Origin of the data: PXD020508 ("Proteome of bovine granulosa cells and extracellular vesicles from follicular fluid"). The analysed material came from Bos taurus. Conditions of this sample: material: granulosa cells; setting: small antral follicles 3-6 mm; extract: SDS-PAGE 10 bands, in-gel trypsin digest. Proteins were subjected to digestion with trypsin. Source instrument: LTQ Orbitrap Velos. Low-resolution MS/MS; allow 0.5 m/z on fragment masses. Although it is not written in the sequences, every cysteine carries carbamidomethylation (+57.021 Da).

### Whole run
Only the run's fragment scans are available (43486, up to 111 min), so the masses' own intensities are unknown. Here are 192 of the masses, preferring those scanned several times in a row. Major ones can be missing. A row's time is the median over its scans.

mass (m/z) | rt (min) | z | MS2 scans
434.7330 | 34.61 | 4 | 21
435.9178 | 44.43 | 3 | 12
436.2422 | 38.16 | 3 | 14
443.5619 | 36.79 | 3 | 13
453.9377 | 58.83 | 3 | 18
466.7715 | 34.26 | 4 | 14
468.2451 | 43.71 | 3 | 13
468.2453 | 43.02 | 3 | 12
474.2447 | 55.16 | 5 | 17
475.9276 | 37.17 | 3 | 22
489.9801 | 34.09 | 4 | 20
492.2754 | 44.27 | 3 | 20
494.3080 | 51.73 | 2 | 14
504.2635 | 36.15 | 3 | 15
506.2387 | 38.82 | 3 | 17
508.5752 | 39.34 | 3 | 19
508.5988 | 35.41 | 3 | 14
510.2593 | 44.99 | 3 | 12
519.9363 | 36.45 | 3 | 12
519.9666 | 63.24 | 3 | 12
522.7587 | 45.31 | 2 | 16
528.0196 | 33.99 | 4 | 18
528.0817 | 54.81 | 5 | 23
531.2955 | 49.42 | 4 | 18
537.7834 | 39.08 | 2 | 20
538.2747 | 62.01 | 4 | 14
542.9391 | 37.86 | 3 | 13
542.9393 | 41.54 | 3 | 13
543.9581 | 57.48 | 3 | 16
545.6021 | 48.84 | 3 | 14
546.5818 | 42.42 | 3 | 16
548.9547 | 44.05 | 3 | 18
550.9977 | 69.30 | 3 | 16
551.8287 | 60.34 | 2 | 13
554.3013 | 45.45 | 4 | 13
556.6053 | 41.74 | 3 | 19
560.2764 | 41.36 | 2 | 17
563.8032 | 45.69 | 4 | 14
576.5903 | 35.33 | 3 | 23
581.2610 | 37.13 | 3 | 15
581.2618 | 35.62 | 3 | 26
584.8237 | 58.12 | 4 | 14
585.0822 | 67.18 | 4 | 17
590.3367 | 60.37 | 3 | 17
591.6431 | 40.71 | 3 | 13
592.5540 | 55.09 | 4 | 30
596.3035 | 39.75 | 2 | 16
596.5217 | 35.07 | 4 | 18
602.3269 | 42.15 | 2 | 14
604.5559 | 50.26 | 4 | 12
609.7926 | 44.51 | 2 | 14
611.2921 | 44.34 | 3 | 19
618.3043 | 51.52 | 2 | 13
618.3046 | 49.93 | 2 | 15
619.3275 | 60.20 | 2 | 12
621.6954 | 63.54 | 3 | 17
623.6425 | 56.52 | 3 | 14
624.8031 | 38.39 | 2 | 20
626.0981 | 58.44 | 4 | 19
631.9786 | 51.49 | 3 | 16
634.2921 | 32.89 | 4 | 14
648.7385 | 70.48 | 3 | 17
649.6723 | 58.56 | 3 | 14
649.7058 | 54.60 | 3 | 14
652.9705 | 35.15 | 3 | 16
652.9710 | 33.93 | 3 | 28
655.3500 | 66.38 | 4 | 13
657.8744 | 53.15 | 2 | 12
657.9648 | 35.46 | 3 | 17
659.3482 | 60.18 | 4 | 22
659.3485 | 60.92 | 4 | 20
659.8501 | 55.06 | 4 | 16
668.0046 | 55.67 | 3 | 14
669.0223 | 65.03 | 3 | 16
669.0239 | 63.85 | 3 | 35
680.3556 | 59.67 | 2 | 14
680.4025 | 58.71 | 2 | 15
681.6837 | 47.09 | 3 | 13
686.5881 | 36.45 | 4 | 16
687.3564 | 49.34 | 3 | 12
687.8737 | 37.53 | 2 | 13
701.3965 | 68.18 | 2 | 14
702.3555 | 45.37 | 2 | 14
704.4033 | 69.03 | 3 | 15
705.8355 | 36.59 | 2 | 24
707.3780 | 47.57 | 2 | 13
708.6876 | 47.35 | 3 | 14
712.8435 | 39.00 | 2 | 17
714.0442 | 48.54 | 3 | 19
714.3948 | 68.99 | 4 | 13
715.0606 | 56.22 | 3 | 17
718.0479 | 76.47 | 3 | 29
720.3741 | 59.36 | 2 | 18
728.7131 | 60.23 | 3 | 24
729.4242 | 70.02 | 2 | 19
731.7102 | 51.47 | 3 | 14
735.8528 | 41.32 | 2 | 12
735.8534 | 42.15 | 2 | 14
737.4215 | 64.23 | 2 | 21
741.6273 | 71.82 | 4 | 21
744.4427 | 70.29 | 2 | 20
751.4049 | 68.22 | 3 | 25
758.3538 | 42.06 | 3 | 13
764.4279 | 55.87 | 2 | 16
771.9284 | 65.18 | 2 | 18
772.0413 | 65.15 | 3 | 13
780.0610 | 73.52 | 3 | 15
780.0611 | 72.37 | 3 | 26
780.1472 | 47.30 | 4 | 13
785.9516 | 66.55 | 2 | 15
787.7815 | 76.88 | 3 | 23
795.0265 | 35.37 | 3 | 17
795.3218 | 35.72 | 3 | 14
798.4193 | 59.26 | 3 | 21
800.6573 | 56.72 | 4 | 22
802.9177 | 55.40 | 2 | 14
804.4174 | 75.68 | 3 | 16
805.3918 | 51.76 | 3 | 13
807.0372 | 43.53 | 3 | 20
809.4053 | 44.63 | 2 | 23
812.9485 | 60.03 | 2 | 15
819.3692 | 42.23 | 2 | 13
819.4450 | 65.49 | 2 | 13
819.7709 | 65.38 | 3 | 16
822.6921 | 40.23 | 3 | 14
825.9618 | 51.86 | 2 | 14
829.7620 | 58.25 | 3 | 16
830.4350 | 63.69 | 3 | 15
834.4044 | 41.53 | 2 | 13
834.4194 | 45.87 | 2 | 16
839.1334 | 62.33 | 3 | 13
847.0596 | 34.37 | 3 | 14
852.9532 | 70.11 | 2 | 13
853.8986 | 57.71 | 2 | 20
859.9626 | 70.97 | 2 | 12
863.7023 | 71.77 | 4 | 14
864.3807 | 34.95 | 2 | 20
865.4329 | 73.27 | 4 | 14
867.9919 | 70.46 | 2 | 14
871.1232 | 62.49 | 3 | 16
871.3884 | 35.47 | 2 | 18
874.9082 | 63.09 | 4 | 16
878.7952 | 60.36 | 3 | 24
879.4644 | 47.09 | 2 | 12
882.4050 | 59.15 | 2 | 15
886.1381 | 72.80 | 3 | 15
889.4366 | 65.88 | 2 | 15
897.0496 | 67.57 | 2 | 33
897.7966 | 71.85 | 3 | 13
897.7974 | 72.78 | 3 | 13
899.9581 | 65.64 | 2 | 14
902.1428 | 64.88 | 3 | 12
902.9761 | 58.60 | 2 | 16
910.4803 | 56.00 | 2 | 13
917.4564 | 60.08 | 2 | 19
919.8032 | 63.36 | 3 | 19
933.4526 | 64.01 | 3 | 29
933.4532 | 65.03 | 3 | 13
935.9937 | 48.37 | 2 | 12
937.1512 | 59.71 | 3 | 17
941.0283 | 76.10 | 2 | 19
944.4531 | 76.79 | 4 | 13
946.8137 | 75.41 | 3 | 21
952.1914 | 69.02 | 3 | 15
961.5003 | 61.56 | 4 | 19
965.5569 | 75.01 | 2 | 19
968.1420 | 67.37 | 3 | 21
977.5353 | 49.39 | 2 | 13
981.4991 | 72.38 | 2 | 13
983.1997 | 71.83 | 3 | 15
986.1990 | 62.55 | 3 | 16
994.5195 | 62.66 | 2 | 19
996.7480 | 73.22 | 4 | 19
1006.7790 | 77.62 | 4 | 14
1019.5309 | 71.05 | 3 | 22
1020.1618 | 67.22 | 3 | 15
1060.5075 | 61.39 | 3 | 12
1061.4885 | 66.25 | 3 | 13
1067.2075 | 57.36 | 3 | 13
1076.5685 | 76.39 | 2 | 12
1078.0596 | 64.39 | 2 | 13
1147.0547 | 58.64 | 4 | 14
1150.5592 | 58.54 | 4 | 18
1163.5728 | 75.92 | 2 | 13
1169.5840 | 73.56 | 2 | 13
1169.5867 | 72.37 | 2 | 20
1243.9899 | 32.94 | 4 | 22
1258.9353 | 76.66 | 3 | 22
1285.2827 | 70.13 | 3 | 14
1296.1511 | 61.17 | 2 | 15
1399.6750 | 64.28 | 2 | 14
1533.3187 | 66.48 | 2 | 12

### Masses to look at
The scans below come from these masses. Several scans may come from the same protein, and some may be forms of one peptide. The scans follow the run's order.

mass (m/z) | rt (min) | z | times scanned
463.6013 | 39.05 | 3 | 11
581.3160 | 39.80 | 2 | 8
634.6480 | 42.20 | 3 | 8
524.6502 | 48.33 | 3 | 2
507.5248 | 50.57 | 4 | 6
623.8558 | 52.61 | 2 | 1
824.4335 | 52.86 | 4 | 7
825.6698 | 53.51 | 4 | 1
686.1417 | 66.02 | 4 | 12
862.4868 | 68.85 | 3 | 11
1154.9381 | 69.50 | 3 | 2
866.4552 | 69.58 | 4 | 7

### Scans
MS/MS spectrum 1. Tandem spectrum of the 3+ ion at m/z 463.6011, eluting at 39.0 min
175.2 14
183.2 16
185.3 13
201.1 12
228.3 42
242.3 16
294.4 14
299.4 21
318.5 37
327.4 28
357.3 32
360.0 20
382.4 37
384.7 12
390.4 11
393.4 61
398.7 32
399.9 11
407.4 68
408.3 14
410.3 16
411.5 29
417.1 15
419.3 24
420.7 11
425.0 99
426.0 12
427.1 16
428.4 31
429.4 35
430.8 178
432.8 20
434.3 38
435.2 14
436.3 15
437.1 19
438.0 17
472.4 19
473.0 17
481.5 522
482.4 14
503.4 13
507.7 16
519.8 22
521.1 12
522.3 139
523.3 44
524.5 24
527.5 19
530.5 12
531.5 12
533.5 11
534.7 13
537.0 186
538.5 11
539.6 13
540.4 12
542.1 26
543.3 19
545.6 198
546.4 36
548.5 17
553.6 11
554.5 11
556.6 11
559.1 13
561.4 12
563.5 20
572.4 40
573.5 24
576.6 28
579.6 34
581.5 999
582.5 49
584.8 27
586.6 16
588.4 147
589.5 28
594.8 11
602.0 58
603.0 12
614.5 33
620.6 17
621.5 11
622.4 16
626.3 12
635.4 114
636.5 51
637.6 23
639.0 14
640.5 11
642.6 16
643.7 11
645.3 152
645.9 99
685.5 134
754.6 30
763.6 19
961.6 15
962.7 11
Putative IDs:
1. VKAEPTKIEAFR, probability 99%
From: Phosphoglycerate kinase 1 (PGK1, Q3T0P6)
Marked peaks:
- 228.3: b2
- 299.4: b3
- 393.4: y3
- 428.4: b4
- 430.8: y11+++
- 434.3: b8++
- 481.5: y8++
- 522.3: y4
- 523.3: y4 iso1
- 537.0: y9-H2O++
- 545.6: y9++
- 581.5: y10++
- 635.4: y5
- 636.5: y5 iso1
- 645.3: y11++
- 754.6: b7

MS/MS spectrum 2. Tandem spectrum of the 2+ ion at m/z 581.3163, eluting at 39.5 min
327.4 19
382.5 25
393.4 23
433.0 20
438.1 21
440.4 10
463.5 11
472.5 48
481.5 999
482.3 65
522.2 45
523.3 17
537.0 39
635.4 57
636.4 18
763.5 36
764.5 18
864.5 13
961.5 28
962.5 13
Relative to scan 1, this peptide measures about 227.16 Da lighter. The peaks in common include that scan's y3, y4, y5 and y8++.
Putative IDs:
1. AEPTKIEAFR, probability 99%
From: Phosphoglycerate kinase 1 (PGK1, Q3T0P6)
Marked peaks:
- 382.5: y6++
- 393.4: y3
- 481.5: y8++
- 522.2: y4
- 523.3: y4 iso1
- 537.0: y9-H2O++
- 635.4: y5
- 636.4: y5 iso1
- 763.5: y6
- 764.5: y6 iso1
- 961.5: y8
- 962.5: y8 iso1

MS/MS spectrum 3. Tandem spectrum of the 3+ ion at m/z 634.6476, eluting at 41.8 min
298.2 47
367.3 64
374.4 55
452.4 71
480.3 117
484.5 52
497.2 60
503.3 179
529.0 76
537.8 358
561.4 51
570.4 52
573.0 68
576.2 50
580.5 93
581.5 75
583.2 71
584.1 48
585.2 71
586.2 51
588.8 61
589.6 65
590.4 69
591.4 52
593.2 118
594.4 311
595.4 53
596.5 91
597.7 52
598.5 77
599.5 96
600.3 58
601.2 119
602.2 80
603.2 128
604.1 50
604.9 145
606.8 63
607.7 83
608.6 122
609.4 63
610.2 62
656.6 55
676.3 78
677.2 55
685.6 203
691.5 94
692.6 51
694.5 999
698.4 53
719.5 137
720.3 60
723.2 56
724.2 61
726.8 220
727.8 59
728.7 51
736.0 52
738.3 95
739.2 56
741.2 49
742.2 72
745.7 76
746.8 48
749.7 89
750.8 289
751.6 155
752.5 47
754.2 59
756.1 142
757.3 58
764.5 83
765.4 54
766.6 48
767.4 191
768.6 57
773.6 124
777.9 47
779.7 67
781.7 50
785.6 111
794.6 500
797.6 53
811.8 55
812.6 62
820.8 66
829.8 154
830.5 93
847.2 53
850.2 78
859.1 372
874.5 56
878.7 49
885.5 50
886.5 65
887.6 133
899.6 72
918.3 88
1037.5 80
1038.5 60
Putative IDs:
1. QGESLEALRAQSEEQAR, probability 99%
From: Cytoskeleton associated protein 4 (CKAP4, F1ME65)
Marked peaks:
- 503.3: y4
- 537.8: y9++
- 594.4: y10++
- 691.5: b13-H2O++
- 694.5: y12++
- 719.5: y6
- 720.3: y6 iso1
- 750.8: y13++
- 756.1: b14-H2O++
- 785.6: y14-H2O++
- 794.6: y14++
- 830.5: y7-NH3
- 859.1: y15++
- 887.6: y16++
- 918.3: y8

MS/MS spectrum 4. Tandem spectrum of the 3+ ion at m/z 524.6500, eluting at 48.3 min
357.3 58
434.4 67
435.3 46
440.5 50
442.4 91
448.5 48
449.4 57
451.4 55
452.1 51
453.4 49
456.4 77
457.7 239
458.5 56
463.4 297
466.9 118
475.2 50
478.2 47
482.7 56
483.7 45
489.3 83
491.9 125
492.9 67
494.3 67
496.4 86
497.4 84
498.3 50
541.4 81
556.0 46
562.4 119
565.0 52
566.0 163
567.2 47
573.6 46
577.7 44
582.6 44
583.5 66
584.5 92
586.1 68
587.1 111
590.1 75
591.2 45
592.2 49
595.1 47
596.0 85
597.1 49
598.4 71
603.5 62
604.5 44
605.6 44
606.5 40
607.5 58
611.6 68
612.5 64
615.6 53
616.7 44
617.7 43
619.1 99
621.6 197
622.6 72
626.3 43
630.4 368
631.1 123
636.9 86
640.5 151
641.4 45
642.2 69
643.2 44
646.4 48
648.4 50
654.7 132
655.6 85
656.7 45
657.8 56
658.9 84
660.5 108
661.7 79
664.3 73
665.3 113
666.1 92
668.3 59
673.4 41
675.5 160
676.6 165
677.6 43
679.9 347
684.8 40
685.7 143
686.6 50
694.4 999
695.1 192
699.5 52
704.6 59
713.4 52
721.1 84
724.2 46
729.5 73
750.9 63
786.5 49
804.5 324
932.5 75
Putative IDs:
1. ALKEVVKEIQTSVK, probability 99%
From: Cytoskeleton associated protein 4 (CKAP4, F1ME65)
Marked peaks:
- 434.4: y4
- 442.4: b4
- 466.9: y8++
- 541.4: b5
- 562.4: y5
- 566.0: y10++
- 621.6: y11-H2O++
- 630.4: y11++
- 640.5: b6
- 641.4: b6 iso1
- 675.5: y6
- 694.4: y12++
- 804.5: y7
- 932.5: y8

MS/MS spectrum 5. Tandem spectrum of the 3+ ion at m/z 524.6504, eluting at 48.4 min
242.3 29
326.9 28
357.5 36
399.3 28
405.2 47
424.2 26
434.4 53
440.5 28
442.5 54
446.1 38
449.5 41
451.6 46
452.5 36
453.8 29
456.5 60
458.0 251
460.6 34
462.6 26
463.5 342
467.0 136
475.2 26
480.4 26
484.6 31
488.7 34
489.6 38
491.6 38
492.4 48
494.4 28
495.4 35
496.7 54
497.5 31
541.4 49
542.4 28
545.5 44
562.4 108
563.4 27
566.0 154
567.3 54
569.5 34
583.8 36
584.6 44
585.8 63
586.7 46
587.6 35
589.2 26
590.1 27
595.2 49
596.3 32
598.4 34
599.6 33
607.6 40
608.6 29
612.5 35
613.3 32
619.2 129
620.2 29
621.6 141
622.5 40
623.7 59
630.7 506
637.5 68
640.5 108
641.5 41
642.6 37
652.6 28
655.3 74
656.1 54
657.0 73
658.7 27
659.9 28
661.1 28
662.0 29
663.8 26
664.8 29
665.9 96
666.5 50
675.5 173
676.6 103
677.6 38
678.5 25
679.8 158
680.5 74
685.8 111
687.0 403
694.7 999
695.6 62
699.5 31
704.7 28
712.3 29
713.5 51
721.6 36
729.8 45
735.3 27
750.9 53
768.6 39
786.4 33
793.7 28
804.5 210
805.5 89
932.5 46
The same precursor as scan 4 and at about the same time. The peaks in common include scan 4's y5, y6, y7, y8, y8++, y10++, y11++ and y12++.
Putative IDs:
1. ALKEVVKEIQTSVK, probability 99%
From: Cytoskeleton associated protein 4 (CKAP4, F1ME65)
Marked peaks:
- 434.4: y4
- 458.0: y8-H2O++ or y12-NH3+++
- 463.5: y12+++
- 467.0: y8++
- 541.4: b5
- 562.4: y5
- 563.4: y5 iso1
- 566.0: y10++
- 621.6: y11-H2O++
- 630.7: y11++
- 640.5: b6
- 641.5: b6 iso1
- 675.5: y6
- 694.7: y12++
- 768.6: b7
- 804.5: y7
- 805.5: y7 iso1
- 932.5: y8

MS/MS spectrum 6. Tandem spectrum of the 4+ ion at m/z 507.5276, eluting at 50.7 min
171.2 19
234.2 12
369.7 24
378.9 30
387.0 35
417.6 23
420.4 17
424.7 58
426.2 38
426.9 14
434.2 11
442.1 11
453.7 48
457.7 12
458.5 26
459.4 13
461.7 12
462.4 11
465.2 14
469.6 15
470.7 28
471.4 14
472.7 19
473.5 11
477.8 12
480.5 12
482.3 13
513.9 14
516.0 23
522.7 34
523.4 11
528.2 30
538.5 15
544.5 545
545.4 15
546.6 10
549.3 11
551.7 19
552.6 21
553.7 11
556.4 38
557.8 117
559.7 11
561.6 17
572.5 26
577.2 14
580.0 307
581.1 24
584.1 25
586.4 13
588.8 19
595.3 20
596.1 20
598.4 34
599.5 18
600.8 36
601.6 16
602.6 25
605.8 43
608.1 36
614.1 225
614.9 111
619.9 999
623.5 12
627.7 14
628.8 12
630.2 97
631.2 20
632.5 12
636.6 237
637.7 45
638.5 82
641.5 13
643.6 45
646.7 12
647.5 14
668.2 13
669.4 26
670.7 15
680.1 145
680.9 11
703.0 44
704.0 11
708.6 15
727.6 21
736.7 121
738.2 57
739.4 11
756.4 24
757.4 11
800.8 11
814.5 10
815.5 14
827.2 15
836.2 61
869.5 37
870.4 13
Putative IDs:
1. GLGEAQLSLAGDVDELKRR, probability 99%
From: Cytoskeleton associated protein 4 (CKAP4, F1ME65)
Marked peaks:
- 470.7: b10++
- 544.5: y9++
- 556.4: b6
- 557.8: y15+++
- 572.5: y4
- 580.0: y10++
- 614.1: y17-H2O+++ or y17-NH3+++
- 619.9: y17+++
- 636.6: y11++
- 669.4: b7
- 680.1: y12++
- 736.7: y13++
- 756.4: b8
- 757.4: b8 iso1
- 836.2: y15++
- 869.5: b9
- 870.4: b9 iso1

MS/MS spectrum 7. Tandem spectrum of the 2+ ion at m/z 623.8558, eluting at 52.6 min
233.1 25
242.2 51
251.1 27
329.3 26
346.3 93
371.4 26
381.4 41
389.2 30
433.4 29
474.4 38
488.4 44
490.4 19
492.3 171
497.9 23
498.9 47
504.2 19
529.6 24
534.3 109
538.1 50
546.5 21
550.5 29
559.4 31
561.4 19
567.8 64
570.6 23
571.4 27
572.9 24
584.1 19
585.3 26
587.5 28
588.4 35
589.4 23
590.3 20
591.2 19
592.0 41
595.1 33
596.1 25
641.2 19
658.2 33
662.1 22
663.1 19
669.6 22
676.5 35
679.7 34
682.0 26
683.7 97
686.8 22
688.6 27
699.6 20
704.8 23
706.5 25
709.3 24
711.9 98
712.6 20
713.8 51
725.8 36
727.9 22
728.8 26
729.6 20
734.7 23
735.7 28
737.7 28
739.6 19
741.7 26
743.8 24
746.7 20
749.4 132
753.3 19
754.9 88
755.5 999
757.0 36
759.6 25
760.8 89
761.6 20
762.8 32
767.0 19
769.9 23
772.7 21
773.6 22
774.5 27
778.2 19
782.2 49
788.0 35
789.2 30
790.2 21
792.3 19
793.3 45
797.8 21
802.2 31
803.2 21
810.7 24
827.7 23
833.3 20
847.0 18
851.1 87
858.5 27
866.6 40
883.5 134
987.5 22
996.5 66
Putative IDs:
1. YSLQPVAVELK, probability 99%
From: Phosphoglycerate kinase 1 (PGK1, Q3T0P6)
Marked peaks:
- 233.1: b2-H2O
- 242.2: y2-H2O
- 251.1: b2
- 346.3: b3-H2O
- 389.2: y3
- 492.3: b4
- 559.4: y5
- 755.5: y7
- 858.5: b8
- 866.6: y8-NH3
- 883.5: y8
- 987.5: b9

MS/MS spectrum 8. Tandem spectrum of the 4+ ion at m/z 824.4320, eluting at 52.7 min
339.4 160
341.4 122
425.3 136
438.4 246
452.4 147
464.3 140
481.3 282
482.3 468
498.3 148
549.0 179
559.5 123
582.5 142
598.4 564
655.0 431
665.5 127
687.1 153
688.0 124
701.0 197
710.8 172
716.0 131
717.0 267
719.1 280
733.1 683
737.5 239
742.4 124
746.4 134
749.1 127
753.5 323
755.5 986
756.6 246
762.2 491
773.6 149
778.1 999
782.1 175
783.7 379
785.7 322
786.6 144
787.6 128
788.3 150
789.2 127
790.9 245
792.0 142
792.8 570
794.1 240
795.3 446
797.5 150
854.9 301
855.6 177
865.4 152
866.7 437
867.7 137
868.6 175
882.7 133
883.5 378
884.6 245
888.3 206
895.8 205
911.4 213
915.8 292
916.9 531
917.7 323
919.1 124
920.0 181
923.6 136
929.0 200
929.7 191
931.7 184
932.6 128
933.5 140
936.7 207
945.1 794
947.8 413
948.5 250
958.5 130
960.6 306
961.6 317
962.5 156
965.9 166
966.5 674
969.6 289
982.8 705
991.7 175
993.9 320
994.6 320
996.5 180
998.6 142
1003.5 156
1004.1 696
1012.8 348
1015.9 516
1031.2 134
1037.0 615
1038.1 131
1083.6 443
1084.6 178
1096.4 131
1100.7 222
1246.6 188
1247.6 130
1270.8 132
Putative IDs:
1. SVVLM[+15.9949]SHLGRPDGVPM[+15.9949]PDKYSLQPVAVELK, probability 99%
From: Phosphoglycerate kinase 1 (PGK1, Q3T0P6)
Marked peaks:
- 549.0: b10++
- 559.5: y5
- 655.0: b12++
- 733.1: b14++
- 737.5: y7-H2O
- 755.5: y7
- 756.6: y7 iso1
- 794.1: y14++
- 854.9: b16++
- 883.5: y8 or b8
- 966.5: y26+++
- 993.9: y18++
- 996.5: y9
- 1004.1: y27+++
- 1012.8: b28+++
- 1037.0: y28+++
- 1083.6: y10
- 1084.6: y10 iso1
- 1246.6: y11
- 1247.6: y11 iso1
- 1270.8: b23++

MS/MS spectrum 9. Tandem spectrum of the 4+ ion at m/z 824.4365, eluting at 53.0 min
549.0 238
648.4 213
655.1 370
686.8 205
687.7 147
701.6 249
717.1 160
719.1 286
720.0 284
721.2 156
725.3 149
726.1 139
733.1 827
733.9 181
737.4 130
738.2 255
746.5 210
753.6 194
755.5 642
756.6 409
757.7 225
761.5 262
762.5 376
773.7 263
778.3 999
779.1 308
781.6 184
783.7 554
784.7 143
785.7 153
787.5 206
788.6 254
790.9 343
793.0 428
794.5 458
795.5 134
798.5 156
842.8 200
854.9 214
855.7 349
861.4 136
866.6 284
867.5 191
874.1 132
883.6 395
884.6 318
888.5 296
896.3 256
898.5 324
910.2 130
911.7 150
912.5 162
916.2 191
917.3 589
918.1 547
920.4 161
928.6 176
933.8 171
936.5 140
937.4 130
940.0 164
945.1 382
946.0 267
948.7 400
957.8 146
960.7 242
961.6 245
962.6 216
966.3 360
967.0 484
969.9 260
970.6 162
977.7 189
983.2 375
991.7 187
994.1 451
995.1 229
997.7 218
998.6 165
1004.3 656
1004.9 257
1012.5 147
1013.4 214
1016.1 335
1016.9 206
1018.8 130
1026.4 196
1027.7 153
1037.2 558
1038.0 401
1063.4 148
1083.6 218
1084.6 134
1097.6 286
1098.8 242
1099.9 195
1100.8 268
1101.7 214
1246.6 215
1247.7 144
Same precursor as scan 8 and at about the same time. The peaks in common include that scan's b12++, b14++, y7, y10, y11, y18++, y27+++ and y28+++.
Putative IDs:
1. SVVLM[+15.9949]SHLGRPDGVPM[+15.9949]PDKYSLQPVAVELK, probability 99%
From: Phosphoglycerate kinase 1 (PGK1, Q3T0P6)
Marked peaks:
- 549.0: b10++
- 655.1: b12++
- 733.1: b14++
- 755.5: y7
- 756.6: y7 iso1
- 781.6: b15++
- 883.6: y8 or b8
- 916.2: y16++
- 917.3: y25+++
- 994.1: y18++
- 1004.3: y27+++
- 1037.2: y28+++
- 1083.6: y10
- 1084.6: y10 iso1
- 1246.6: y11
- 1247.7: y11 iso1

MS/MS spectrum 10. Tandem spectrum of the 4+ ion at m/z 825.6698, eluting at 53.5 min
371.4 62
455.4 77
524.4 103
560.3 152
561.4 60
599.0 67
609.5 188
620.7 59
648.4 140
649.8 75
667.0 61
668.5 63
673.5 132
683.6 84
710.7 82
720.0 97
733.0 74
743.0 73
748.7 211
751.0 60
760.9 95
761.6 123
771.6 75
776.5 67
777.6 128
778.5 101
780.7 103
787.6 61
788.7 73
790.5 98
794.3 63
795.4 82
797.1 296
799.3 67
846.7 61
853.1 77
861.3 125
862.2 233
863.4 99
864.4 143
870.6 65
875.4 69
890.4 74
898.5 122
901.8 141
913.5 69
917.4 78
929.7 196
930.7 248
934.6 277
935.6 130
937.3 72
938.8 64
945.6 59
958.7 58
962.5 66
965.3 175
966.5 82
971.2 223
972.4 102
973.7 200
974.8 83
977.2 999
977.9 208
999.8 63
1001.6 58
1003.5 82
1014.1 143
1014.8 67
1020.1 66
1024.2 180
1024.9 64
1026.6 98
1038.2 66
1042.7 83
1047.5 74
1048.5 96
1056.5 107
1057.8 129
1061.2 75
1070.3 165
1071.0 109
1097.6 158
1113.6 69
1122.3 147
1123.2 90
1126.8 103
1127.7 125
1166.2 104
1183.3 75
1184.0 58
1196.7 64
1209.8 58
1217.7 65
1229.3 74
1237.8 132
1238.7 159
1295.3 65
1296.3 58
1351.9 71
Putative IDs:
1. KIEPELDGSSPVTSHDSSTNGLINFIKQER isolated at M+1, probability 50%
2. KIEPELDGSSPVTSHDSSTN[+0.9840]GLINFIKQER, probability 40%
From: Glucose-6-phosphate isomerase (GPI, Q3ZBD7)
Marked peaks (first sequence):
- 371.4: b3
- 524.4: y8++
- 560.3: y4
- 561.4: y4 iso1
- 609.5: y10++
- 673.5: y5
- 748.7: y20+++
- 777.6: y21+++
- 861.3: y15++
- 890.4: b17++
- 901.8: y25+++
- 934.6: y7
- 935.6: y7 iso1
- 973.7: y17++
- 977.2: y27+++
- 1024.2: y18++
- 1047.5: y8
- 1056.5: b10
- 1057.8: y29+++
- 1070.3: b21++
- 1122.3: y20++
- 1126.8: b22++
- 1183.3: b23++
- 1217.7: y10
- 1237.8: y23++
- 1295.3: y24++
- 1351.9: y25++

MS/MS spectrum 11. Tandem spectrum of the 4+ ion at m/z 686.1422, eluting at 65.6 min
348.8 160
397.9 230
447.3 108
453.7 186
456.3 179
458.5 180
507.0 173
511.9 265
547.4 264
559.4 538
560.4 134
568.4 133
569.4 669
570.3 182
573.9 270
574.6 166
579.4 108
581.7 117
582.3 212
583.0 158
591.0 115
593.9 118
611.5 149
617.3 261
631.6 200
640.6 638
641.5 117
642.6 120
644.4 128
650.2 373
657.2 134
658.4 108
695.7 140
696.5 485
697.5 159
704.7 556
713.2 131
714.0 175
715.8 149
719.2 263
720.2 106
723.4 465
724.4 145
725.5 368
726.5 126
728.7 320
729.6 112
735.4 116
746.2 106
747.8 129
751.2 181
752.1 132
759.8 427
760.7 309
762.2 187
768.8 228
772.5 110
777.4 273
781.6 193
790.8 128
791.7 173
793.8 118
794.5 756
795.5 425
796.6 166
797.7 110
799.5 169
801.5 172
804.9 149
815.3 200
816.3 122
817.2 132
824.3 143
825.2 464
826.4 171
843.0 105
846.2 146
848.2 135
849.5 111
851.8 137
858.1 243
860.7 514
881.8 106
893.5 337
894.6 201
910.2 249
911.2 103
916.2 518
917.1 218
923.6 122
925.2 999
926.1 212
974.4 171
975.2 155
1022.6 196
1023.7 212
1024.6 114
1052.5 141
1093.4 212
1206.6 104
Putative IDs:
1. RVAELPGAVEALQKVQEQVHTLLGR, probability 99%
From: Cytoskeleton associated protein 4 (CKAP4, F1ME65)
Marked peaks:
- 397.9: b8++
- 447.3: b9++
- 456.3: b4
- 458.5: y4
- 511.9: b10++
- 547.4: b11++
- 559.4: y5
- 560.4: y5 iso1
- 569.4: b5
- 570.3: b5 iso1
- 640.6: y11++
- 650.2: y17+++ or b18+++
- 696.5: y6
- 697.5: y6 iso1
- 704.7: y12++
- 723.4: b7
- 724.4: b7 iso1
- 725.5: y20+++
- 728.7: b20+++
- 781.6: b15++
- 794.5: b8
- 795.5: y7
- 796.6: y7 iso1
- 825.2: y14++
- 860.7: y15++
- 893.5: b9
- 894.6: b9 iso1
- 910.2: b17++
- 923.6: y8
- 925.2: y16++
- 1022.6: b10
- 1023.7: b19++
- 1052.5: y9
- 1206.6: b12

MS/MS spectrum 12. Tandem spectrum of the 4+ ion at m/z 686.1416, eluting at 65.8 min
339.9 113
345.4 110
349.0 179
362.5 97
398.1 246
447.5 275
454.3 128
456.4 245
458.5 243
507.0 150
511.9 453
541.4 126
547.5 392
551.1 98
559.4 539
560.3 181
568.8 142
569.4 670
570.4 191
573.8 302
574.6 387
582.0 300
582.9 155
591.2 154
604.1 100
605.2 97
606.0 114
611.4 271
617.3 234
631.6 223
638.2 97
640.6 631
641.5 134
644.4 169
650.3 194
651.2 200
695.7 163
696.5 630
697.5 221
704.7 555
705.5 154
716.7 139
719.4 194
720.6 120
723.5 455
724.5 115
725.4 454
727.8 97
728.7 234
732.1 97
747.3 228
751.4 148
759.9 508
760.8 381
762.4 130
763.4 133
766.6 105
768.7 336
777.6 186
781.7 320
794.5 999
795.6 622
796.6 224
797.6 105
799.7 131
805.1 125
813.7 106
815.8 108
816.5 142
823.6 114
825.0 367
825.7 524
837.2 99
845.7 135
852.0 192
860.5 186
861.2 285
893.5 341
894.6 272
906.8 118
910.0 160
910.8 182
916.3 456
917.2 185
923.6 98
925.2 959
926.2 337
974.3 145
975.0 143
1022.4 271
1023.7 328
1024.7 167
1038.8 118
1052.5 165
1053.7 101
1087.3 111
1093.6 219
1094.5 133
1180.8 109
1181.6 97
Same precursor as scan 11 and at about the same time. Shared peaks include scan 11's y7, y8, y11++, y12++, y14++, y15++, y16++ and y20+++.
Putative IDs:
1. RVAELPGAVEALQKVQEQVHTLLGR, probability 99%
From: Cytoskeleton associated protein 4 (CKAP4, F1ME65)
Marked peaks:
- 345.4: y3
- 447.5: b9++
- 456.4: b4
- 458.5: y4
- 511.9: b10++
- 541.4: y5-H2O or a5
- 547.5: b11++
- 559.4: y5
- 560.3: y5 iso1
- 569.4: b5
- 570.4: b5 iso1
- 604.1: b12++
- 640.6: y11++
- 696.5: y6
- 697.5: y6 iso1
- 704.7: y12++
- 723.5: b7
- 724.5: b7 iso1
- 725.4: y20+++
- 732.1: b14++
- 768.7: y13++
- 781.7: b15++
- 794.5: b8
- 795.6: y7
- 796.6: y7 iso1
- 825.0: y14++
- 845.7: b16++
- 860.5: y15++
- 893.5: b9
- 923.6: y8
- 925.2: y16++
- 974.3: b18++
- 1023.7: b19++
- 1038.8: y19++
- 1087.3: y20++
- 1093.6: b11
- 1094.5: b11 iso1
- 1180.8: y10
- 1181.6: y10 iso1

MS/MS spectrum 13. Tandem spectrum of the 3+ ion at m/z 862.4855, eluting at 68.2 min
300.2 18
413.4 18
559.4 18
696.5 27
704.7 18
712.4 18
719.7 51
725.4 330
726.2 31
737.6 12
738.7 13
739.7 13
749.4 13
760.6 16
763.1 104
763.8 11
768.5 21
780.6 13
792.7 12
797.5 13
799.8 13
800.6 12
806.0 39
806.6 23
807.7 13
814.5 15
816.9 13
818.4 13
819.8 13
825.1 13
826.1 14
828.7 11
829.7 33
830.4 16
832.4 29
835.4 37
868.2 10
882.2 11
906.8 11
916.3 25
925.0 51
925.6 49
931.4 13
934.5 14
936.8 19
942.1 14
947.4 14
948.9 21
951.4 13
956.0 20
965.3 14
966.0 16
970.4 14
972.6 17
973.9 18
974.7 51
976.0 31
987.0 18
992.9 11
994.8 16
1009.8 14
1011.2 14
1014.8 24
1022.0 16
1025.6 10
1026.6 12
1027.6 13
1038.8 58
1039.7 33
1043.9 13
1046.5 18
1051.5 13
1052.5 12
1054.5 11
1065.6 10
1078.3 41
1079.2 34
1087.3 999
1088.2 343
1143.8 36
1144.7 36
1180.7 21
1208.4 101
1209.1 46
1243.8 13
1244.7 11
Compared with scan 12, this peptide measures about 156.10 Da lighter. The peaks in common include scan 12's y6, y10, y13++, y16++, y19++, y20++ and y20+++.
Putative IDs:
1. VAELPGAVEALQKVQEQVHTLLGR, probability 99%
From: Cytoskeleton associated protein 4 (CKAP4, F1ME65)
Marked peaks:
- 696.5: y6
- 725.4: y20+++
- 763.1: y21+++
- 768.5: y13++
- 806.0: y22+++
- 829.7: y23+++
- 925.0: y16++
- 974.7: y17++
- 1038.8: y19++
- 1078.3: y20-H2O++
- 1087.3: y20++
- 1143.8: y21++
- 1180.7: y10
- 1208.4: y22++

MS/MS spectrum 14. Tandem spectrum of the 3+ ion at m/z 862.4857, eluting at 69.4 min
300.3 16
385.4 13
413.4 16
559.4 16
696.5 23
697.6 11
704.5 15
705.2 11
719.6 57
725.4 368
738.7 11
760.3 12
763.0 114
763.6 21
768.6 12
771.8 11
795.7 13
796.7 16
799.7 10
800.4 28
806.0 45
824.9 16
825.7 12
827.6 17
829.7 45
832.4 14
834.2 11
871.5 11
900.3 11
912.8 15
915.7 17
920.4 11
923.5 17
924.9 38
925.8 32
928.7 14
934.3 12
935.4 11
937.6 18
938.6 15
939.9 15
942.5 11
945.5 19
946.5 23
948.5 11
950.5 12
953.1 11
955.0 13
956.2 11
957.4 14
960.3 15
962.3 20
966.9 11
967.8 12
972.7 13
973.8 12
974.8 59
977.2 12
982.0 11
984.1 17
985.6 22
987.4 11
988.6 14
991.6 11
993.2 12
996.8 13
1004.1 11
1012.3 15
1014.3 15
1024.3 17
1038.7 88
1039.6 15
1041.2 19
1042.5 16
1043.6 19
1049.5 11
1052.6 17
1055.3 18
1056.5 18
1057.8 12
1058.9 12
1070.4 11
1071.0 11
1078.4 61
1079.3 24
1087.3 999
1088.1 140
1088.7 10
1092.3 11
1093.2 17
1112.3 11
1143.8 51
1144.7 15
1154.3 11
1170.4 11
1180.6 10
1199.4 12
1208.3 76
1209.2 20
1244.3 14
Same precursor as scan 13. The peaks in common include scan 13's y19++, y20++, y20+++, y21++, y21+++, y22++, y22+++ and y23+++.
Putative IDs:
1. VAELPGAVEALQKVQEQVHTLLGR, probability 99%
From: Cytoskeleton associated protein 4 (CKAP4, F1ME65)
Marked peaks:
- 696.5: y6
- 697.6: y6 iso1
- 725.4: y20+++
- 763.0: y21+++
- 806.0: y22+++
- 829.7: y23+++
- 924.9: y16++
- 974.8: y17++
- 1038.7: y19++
- 1087.3: y20++
- 1143.8: y21++
- 1208.3: y22++

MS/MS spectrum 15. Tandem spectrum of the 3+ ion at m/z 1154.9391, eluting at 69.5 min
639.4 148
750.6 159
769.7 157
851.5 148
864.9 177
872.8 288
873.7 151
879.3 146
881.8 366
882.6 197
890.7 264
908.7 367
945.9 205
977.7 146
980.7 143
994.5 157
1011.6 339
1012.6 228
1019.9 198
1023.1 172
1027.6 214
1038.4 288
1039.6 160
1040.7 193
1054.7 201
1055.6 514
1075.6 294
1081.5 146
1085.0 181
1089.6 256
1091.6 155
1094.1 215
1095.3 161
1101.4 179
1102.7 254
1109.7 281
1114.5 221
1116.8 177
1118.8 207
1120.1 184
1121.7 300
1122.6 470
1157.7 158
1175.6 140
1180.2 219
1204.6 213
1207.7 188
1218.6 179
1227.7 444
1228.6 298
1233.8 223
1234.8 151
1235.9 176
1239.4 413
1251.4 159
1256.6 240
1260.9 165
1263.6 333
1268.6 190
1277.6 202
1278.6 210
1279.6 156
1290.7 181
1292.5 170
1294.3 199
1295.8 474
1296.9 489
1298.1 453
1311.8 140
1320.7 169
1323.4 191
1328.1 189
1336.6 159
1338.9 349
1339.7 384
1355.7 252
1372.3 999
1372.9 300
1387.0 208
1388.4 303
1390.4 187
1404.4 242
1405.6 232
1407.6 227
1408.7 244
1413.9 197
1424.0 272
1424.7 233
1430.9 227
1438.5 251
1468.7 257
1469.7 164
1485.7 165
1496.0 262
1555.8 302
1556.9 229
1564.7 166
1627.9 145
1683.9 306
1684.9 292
Putative IDs:
1. QREELGQGLQGVEQKVQSLQATFGTFESLVR, probability 99%
From: Cytoskeleton associated protein 4 (CKAP4, F1ME65)
Marked peaks:
- 750.6: y6
- 851.5: y7
- 890.7: b16++
- 908.7: y8
- 994.5: b9-NH3
- 1011.6: b9
- 1012.6: b9 iso1
- 1054.7: b19++
- 1055.6: y9
- 1118.8: b20++
- 1122.6: b10-NH3
- 1204.6: b22++
- 1227.7: y11
- 1228.6: y11 iso1
- 1295.8: b12
- 1311.8: y24++
- 1355.7: y12
- 1404.4: y26++
- 1424.7: b13
- 1430.9: b26++
- 1468.7: y13
- 1469.7: y13 iso1
- 1555.8: y14
- 1556.9: y14 iso1
- 1683.9: y15
- 1684.9: y15 iso1

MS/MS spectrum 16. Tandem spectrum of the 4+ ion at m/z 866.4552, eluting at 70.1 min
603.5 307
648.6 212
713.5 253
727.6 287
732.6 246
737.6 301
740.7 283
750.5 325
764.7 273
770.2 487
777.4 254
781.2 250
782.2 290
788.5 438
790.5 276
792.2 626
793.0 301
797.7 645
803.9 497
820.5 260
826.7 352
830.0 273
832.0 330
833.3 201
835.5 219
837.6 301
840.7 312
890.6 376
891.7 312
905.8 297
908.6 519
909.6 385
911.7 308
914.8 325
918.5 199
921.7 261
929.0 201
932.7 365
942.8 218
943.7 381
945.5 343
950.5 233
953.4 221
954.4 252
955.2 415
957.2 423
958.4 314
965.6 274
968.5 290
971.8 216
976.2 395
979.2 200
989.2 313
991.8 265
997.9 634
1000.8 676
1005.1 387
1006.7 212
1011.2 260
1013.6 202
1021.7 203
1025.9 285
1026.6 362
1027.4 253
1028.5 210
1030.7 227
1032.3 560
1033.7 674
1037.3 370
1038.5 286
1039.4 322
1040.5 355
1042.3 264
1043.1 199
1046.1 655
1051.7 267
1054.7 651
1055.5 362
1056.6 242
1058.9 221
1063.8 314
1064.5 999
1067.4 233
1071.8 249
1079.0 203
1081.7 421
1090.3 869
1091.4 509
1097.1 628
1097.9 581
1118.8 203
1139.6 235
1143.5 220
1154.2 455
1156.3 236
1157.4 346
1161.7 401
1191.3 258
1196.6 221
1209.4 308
The same neutral mass as scan 15, in a different charge state. Recurring here: scan 15's b16++, b19++, b20++, y6 and y8.
Putative IDs:
1. QREELGQGLQGVEQKVQSLQATFGTFESLVR, probability 99%
From: Cytoskeleton associated protein 4 (CKAP4, F1ME65)
Marked peaks:
- 603.5: y5
- 750.5: y6
- 890.6: b16++
- 908.6: y8
- 909.6: y8 iso1
- 954.4: b17++ or b26+++
- 1054.7: b19++
- 1118.8: b20++
- 1139.6: b10
- 1154.2: b21++
- 1196.6: b11

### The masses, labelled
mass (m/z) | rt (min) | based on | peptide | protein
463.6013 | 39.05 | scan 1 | VKAEPTKIEAFR | PGK1
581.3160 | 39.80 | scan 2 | AEPTKIEAFR | PGK1
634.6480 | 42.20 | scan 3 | QGESLEALRAQSEEQAR | CKAP4
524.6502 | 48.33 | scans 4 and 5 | ALKEVVKEIQTSVK | CKAP4
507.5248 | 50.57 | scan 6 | GLGEAQLSLAGDVDELKRR | CKAP4
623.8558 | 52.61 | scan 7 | YSLQPVAVELK | PGK1
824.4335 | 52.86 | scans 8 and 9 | SVVLM[+15.9949]SHLGRPDGVPM[+15.9949]PDKYSLQPVAVELK | PGK1
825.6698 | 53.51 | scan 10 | KIEPELDGSSPVTSHDSSTNGLINFIKQER isolated at M+1 (modification uncertain) | GPI
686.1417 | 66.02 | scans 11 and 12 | RVAELPGAVEALQKVQEQVHTLLGR | CKAP4
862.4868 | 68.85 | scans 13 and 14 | VAELPGAVEALQKVQEQVHTLLGR | CKAP4
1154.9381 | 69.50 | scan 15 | QREELGQGLQGVEQKVQSLQATFGTFESLVR | CKAP4
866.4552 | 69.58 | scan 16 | QREELGQGLQGVEQKVQSLQATFGTFESLVR | CKAP4

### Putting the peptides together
- Scans 1, 2, 7, 8 and 9: 4 peptides of Phosphoglycerate kinase 1 (PGK1, Q3T0P6). These scans cover residues 57-86 and 140-151 of its 417 residues.
- Scans 3, 4, 5, 6, 11, 12, 13, 14, 15 and 16: 6 peptides of Cytoskeleton associated protein 4 (CKAP4, F1ME65). These scans cover residues 137-167, 278-291, 420-436 and 464-506 of its 589 residues.